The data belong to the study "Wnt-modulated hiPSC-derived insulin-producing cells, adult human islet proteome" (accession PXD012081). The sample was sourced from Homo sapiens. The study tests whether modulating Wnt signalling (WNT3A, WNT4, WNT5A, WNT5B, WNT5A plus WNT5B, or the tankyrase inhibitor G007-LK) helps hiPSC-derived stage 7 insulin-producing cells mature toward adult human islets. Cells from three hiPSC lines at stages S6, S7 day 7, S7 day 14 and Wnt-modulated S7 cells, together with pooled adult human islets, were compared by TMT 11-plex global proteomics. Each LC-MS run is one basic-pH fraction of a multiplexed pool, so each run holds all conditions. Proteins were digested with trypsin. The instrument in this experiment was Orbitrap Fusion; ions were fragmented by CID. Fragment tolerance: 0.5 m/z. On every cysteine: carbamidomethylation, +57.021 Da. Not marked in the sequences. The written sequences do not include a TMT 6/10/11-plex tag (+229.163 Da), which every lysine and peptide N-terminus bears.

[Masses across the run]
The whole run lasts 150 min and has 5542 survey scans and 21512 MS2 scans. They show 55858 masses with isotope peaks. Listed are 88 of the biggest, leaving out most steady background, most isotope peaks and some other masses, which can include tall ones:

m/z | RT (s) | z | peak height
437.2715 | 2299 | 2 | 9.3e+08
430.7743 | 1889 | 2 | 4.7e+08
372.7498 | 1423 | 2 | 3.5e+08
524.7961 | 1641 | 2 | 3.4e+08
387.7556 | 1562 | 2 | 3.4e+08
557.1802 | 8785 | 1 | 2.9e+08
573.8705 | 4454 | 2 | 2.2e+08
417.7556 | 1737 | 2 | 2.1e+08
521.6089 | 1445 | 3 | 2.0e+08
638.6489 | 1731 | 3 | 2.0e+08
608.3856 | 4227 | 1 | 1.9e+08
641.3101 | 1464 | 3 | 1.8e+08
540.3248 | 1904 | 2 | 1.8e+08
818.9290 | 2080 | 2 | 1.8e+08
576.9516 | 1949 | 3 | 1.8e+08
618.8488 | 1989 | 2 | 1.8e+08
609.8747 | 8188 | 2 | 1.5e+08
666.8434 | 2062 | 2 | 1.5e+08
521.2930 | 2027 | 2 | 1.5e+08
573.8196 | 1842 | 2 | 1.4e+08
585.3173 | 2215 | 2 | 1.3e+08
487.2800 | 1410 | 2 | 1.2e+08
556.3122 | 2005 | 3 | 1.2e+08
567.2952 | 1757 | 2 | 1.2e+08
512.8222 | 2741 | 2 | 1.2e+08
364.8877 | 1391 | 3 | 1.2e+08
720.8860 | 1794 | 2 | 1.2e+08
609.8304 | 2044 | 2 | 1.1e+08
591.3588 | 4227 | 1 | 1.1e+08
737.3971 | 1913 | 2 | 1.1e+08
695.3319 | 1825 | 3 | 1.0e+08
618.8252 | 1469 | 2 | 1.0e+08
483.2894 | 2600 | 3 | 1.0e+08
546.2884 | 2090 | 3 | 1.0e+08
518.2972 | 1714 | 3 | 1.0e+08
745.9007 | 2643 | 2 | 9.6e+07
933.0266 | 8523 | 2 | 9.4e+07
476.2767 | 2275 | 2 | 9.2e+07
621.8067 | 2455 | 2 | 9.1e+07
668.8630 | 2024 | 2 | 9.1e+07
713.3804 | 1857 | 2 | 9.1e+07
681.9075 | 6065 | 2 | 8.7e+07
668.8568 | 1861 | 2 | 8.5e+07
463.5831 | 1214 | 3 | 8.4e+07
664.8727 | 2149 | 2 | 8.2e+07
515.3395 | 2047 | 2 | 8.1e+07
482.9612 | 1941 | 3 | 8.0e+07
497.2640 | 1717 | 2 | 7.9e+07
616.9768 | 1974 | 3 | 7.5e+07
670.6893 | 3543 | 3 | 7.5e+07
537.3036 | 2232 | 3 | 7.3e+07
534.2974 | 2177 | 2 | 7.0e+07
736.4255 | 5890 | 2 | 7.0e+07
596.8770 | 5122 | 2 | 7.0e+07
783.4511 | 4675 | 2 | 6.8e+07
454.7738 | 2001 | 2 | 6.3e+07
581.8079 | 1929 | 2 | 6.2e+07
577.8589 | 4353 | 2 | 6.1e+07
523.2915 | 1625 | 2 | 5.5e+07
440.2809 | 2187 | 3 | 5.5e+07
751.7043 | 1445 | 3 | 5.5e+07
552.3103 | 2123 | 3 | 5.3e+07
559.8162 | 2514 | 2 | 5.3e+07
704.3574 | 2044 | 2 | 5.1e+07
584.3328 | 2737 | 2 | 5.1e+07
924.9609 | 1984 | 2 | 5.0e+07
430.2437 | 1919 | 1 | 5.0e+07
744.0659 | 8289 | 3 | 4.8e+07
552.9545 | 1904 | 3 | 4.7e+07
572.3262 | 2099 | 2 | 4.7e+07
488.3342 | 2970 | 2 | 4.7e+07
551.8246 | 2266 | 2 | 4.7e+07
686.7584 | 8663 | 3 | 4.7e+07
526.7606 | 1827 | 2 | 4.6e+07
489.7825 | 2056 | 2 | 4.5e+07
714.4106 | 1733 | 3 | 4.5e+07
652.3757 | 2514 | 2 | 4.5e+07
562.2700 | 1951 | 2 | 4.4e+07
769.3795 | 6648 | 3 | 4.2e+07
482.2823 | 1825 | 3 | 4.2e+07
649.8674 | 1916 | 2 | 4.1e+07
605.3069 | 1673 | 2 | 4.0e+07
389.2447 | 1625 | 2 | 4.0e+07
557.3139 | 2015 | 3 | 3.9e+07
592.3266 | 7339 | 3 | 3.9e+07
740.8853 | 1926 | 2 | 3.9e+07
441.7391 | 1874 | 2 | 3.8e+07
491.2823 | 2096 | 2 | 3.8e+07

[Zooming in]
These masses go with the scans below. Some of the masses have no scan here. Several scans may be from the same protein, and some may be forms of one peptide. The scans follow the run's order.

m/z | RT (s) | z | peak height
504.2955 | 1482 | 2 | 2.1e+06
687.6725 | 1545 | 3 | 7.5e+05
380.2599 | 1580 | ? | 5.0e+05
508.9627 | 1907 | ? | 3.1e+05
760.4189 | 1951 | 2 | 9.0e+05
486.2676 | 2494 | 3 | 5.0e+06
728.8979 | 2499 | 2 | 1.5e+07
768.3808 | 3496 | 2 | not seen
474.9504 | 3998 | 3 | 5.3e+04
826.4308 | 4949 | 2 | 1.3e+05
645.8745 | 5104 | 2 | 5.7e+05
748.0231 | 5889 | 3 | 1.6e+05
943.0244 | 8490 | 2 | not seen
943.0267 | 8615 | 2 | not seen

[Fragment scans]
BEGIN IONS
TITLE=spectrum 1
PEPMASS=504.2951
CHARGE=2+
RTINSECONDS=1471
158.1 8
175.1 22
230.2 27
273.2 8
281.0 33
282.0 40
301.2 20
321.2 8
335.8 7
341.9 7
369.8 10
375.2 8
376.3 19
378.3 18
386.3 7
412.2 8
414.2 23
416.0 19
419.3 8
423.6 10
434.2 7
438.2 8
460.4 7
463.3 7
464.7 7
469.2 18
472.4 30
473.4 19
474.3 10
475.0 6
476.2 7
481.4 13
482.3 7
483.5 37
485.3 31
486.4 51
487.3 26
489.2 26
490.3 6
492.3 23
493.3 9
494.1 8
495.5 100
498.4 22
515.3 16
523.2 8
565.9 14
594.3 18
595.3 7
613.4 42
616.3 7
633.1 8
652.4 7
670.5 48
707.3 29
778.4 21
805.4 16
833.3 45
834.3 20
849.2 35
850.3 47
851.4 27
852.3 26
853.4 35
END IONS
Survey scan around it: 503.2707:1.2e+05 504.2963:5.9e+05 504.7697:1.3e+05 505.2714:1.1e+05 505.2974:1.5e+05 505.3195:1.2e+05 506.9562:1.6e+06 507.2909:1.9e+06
Best hit: ALAQGYR
Confidence in the match: 0.99
Marked peaks: precursor-H2O 2+ (495.5) | b5 (670.5) | b6 (833.3) | b4 (613.4) | b3 (485.3) | y6 (707.3) | b2 (414.2) | y1 (175.1) | b1 (301.2) | b6 iso1 (834.3) | y5 (594.3) | y1-NH3 (158.1) | y4 (523.2) | y2-NH3 (321.2) | a1 (273.2) | a2 (386.3) | b5-H2O (652.4)

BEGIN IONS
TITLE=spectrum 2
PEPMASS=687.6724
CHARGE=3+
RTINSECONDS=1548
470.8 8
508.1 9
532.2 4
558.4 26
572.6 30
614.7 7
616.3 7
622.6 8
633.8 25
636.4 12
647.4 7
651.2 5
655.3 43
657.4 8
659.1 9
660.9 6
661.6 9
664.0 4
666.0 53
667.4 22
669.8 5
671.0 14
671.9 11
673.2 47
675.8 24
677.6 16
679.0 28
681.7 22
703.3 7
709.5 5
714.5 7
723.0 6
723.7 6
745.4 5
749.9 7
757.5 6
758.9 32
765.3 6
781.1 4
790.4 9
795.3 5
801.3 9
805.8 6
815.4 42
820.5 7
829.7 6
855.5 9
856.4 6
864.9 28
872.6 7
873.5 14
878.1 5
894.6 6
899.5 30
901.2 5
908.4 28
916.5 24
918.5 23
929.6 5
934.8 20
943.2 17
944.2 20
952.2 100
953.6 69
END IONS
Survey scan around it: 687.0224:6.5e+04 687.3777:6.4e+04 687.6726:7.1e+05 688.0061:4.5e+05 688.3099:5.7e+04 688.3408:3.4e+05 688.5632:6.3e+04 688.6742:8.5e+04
Best hit: SSQTSGTNEQSSAIVSAR with a sodium ion in place of a proton (+21.982 Da); the site is not settled
Confidence in the match: 0.90
Marked peaks: b14 2+ (815.4) | b13 2+ (758.9) | b9 2+ (572.6) | b16 2+ (908.4) | b15 2+ (864.9) | y9 (918.5) | precursor-H2O 3+ (681.7) | b17 2+ (944.2) | b10 2+ (636.4) | y8 (790.4) | y15 2+ (765.3) | b3 (532.2)

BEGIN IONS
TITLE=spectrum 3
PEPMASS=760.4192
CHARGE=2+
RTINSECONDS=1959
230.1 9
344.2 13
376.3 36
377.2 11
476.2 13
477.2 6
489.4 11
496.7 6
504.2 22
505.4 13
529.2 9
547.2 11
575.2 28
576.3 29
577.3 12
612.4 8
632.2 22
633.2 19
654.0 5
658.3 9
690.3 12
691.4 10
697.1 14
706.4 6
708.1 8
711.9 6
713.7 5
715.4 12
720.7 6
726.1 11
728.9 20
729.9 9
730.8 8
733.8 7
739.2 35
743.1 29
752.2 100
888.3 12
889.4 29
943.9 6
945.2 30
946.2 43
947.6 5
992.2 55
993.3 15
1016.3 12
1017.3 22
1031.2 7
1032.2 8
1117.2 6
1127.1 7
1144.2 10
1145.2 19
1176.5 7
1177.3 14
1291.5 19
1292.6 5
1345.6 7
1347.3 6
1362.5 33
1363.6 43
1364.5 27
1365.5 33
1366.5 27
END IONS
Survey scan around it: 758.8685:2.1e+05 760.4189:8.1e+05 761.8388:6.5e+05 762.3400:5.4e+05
Best hit: NCAGPTNSLK
Confidence in the match: 0.99
Marked peaks: precursor-NH3 2+ (752.2) | y1 (376.3) | y3 (576.3) | b3 (575.2) | b4 (632.2) | b2 (504.2) | a2 (476.2) | b1 (344.2) | y3 iso1 (577.3) | y4 (690.3) | a3 (547.2) | y2 (489.4) | y1 iso1 (377.2) | y9 (1176.5)

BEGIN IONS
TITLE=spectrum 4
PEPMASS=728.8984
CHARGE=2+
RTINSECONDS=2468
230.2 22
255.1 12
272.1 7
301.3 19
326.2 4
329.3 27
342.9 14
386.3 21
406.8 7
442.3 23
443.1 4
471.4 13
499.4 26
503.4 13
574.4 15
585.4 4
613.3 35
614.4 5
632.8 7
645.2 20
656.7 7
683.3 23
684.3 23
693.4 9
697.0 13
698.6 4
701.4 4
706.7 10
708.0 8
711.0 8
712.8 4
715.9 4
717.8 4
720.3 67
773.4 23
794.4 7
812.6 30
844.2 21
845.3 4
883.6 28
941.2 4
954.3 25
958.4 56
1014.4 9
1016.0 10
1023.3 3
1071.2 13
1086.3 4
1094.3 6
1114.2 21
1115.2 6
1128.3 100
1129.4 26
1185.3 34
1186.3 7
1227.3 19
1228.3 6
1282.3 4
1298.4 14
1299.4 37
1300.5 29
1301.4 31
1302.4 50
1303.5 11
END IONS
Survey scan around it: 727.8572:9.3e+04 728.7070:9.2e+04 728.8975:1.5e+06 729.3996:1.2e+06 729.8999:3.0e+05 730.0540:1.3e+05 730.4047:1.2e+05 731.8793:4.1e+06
Best hit: VGLNAQAACAPR
Confidence in the match: 0.99
Marked peaks: y11 (1128.3) | y9 (958.4) | b4 (613.3) | b10 (1185.3) | b6 (812.6) | b7 (883.6) | b1 (329.3) | y11 iso1 (1129.4) | b3 (499.4) | b8 (954.3) | y7 (773.4) | y8 (844.2) | b2 (386.3) | y6 (645.2) | a1 (301.3) | y5 (574.4) | y3 (342.9) | a3 (471.4) | y2-NH3 (255.1) | b10 iso1 (1186.3) | y2 (272.1) | b6-H2O (794.4) | b4 iso1 (614.4) | y8 iso1 (845.3) | y3-NH3 (326.2) | a4 (585.4)

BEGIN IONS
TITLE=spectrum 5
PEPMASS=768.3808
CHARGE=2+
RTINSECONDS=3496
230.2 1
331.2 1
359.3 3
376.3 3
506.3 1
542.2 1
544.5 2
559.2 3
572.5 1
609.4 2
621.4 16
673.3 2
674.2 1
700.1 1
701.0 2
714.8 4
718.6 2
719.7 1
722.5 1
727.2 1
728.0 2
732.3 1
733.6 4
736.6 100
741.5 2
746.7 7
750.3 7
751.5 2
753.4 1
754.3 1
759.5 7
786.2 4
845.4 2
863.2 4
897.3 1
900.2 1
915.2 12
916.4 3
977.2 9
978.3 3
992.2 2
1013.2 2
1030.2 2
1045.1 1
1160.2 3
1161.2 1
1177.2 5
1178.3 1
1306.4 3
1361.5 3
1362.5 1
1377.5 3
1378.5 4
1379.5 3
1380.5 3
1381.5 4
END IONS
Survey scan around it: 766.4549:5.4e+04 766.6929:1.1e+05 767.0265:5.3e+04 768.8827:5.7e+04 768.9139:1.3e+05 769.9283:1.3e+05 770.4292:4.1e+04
Best hit: EFDELNPSAQ(+0.98)R
Confidence in the match: 0.95
Marked peaks: b3 (621.4) | y8 (915.2) | b6 (977.2) | b4 (750.3) | y10 (1177.2) | y7 (786.2) | b5 (863.2) | b10 (1361.5) | b1 (359.3) | y5 (559.2) | b6 iso1 (978.3) | y9-NH3 (1013.2) | y6 (673.3) | b4 iso1 (751.5) | y10 iso1 (1178.3) | y6 iso1 (674.2) | b10 iso1 (1362.5)

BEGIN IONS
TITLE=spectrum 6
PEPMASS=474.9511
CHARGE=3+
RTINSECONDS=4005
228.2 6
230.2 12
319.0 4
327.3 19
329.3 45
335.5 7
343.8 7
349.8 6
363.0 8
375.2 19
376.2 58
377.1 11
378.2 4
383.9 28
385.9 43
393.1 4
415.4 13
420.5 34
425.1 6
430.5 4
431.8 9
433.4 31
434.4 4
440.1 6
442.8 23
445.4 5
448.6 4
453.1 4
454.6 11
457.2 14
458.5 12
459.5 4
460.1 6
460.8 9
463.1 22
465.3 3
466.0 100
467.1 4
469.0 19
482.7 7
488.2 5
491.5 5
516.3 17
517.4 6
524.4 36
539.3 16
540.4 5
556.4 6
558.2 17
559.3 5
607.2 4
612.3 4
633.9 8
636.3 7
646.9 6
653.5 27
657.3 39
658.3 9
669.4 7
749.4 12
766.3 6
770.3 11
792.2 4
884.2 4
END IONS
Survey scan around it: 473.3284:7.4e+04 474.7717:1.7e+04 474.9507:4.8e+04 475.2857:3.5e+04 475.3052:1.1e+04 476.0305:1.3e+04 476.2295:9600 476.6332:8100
Best hit: NN(+0.98)VVINYK
Confidence in the match: 0.80
Next best: N(+0.98)NVVINYK - 0.15
Marked peaks under the best match: y1 (376.2) | b4 2+ (329.3) | b5 2+ (385.9) | b4 (657.3) | b7 2+ (524.4) | y5 2+ (433.4) | y4 2+ (383.9) | b6 2+ (442.8) | y3 2+ (327.3) | precursor-H2O 3+ (469.0) | b3 (558.2) | y2 (539.3) | b2 2+ (230.2) | y4-NH3 (749.4) | y1 iso1 (377.1) | b5 (770.3) | b4 iso1 (658.3) | y6 2+ (482.7) | y3-NH3 (636.3) | b3 iso1 (559.3)

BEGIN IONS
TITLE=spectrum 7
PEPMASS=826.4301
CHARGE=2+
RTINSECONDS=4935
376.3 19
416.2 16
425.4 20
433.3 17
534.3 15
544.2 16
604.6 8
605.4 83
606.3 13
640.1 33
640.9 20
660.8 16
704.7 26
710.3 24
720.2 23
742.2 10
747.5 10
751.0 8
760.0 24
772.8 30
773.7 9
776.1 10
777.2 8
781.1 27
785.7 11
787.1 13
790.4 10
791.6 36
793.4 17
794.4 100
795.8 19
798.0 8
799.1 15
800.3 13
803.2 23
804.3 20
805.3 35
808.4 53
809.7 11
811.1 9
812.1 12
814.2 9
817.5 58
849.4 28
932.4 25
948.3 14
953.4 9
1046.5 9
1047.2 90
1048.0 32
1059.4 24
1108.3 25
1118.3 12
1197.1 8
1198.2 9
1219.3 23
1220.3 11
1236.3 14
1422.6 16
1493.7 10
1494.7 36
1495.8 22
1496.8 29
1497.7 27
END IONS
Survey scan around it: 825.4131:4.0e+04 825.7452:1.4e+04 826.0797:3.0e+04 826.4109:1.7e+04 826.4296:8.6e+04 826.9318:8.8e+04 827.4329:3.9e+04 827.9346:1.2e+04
Best hit: WQCVEDATGK
Confidence in the match: 0.99
Marked peaks: b6 (1047.2) | y4 (605.4) | precursor-H2O 2+ (817.5) | b6 iso1 (1048.0) | y6 (849.4) | b5 (932.4) | y8 (1108.3) | b8 (1219.3) | y5 (720.2) | b4 (803.2) | y6 2+ (425.4) | y1 (376.3) | y2 (433.3) | b2 (544.2) | y3 (534.3) | y9 (1236.3) | y7 (948.3) | y4 iso1 (606.3) | b7 (1118.3) | b8 iso1 (1220.3)

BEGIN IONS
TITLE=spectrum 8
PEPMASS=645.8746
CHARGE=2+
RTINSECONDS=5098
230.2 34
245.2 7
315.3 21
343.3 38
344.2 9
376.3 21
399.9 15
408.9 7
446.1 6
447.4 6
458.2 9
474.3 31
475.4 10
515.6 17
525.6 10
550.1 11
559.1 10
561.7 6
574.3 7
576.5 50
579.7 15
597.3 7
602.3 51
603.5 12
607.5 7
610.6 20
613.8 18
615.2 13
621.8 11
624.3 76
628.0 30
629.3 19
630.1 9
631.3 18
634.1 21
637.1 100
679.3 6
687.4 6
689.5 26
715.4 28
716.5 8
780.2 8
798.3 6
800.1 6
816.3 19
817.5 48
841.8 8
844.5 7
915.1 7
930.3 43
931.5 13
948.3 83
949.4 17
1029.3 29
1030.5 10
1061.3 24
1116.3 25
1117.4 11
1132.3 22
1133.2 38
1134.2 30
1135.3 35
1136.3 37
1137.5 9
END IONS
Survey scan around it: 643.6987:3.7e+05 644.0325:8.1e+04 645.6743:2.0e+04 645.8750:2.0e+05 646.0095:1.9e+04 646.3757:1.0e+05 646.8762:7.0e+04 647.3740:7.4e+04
Best hit: LMQLTNVSR
Confidence in the match: 0.99
Marked peaks: precursor-H2O 2+ (637.1) | y8 (948.3) | b3 (602.3) | y5 (576.5) | y7 (817.5) | b6 (930.3) | b1 (343.3) | b2 (474.3) | b4 (715.4) | y6 (689.5) | a1 (315.3) | b5 (816.3) | y8 iso1 (949.4) | b6 iso1 (931.5) | b3 iso1 (603.5) | y4-NH3 (458.2) | b4 iso1 (716.5) | y2-NH3 (245.2) | a3 (574.3) | a2 (446.1) | b5-H2O (798.3) | a4 (687.4)

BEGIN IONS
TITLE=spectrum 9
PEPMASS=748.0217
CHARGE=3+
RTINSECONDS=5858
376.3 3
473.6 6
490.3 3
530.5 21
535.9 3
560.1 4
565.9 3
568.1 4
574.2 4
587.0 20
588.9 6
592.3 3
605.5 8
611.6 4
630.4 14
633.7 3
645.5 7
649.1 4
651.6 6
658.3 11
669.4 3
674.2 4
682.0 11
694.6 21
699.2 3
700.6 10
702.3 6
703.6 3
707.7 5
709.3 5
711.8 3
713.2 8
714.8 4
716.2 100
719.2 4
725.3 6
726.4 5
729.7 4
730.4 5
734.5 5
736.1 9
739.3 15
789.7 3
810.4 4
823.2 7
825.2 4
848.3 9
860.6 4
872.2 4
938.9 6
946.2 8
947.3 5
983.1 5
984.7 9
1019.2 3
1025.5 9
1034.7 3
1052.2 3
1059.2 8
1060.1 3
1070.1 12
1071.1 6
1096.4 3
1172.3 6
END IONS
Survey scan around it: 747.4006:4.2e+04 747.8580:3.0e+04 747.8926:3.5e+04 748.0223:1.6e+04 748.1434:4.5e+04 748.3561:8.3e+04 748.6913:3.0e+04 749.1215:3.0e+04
Best hit: TVDESGQLISCSMDDTVR
Confidence in the match: 0.99
Marked peaks: y5-H2O or b9 2+ (587.0) | b10 2+ (630.4) | y9 (1070.1) | b17-H2O 2+ (1025.5) | b16 2+ (984.7) | y6 (736.1) | b7 (946.2) | y12 2+ (713.2) | b8 (1059.2) | y7 (823.2) | y9 iso1 (1071.1) | b9 (1172.3) | b7 iso1 (947.3) | y8 (983.1) | b4 (674.2) | b8 iso1 (1060.1)

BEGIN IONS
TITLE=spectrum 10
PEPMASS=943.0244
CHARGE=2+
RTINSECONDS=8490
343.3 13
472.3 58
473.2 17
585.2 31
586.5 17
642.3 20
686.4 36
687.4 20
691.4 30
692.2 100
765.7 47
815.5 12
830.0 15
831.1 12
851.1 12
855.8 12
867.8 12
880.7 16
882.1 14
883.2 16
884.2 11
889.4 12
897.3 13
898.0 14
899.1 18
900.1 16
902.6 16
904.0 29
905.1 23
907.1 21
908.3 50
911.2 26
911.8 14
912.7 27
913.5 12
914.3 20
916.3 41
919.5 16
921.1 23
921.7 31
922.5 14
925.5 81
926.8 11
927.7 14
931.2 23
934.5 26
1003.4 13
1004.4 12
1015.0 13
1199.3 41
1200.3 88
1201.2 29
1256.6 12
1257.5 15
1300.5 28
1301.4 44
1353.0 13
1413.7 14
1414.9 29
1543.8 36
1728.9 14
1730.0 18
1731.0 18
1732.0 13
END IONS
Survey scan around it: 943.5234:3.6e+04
Best hit: LEITPVVCNVEQVR
Confidence in the match: 0.90
Marked peaks: b2 (472.3) | y10 (1199.3) | b4 (686.4) | b3 (585.2) | y11 (1300.5) | b4 iso1 (687.4) | b2 iso1 (473.2) | y12 (1413.7) | b1 (343.3) | y8 (1003.4)

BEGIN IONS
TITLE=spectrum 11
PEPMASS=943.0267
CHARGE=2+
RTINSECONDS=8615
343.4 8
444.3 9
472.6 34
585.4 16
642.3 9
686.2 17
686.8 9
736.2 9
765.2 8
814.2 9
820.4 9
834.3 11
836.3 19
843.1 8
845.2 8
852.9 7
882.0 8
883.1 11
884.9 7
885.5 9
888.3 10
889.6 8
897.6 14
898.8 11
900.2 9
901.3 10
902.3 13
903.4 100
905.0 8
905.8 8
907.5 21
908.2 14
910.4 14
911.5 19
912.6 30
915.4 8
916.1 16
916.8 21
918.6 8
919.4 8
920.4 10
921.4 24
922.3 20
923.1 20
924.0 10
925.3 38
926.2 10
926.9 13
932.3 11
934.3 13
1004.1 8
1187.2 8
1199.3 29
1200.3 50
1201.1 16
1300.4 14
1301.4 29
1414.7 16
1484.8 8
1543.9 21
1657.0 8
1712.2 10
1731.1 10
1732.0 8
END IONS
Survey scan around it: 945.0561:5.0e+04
The same precursor as scan 10, but 2 min later. Shared peaks include scan 10's b3, b4, y10 and y11.
Best hit: LEITPVVCNVEQVR
Confidence in the match: 0.90
Marked peaks: y10 (1199.3) | b4 (686.2) | b3 (585.4) | y11 (1300.4) | b5-H2O (765.2)

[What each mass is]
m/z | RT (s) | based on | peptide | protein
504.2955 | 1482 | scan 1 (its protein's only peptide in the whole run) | ALAQGYR | COQ5 (rests on one peptide)
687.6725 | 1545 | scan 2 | SSQTSGTNEQSSAIVSAR with a sodium ion in place of a proton (+21.982 Da) (unlocalised) | USO1
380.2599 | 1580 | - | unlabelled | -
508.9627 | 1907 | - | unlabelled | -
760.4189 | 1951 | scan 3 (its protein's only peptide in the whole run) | NCAGPTNSLK | FBXO38 (rests on one peptide)
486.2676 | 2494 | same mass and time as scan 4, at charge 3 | VGLNAQAACAPR | NES
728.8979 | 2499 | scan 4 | VGLNAQAACAPR | NES
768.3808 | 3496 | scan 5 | EFDELNPSAQ(+0.98)R | ATP2A2
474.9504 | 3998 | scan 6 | NN(+0.98)VVINYK (site uncertain) | PRPF8
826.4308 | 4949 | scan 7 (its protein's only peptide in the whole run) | WQCVEDATGK | SULF2 (rests on one peptide)
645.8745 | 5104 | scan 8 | LMQLTNVSR | RAI14
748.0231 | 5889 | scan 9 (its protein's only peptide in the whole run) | TVDESGQLISCSMDDTVR | WDR1 (rests on one peptide)
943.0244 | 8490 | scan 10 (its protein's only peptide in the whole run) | LEITPVVCNVEQVR | DACH1 (rests on one peptide)
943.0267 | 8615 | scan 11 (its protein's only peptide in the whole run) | LEITPVVCNVEQVR | DACH1 (rests on one peptide)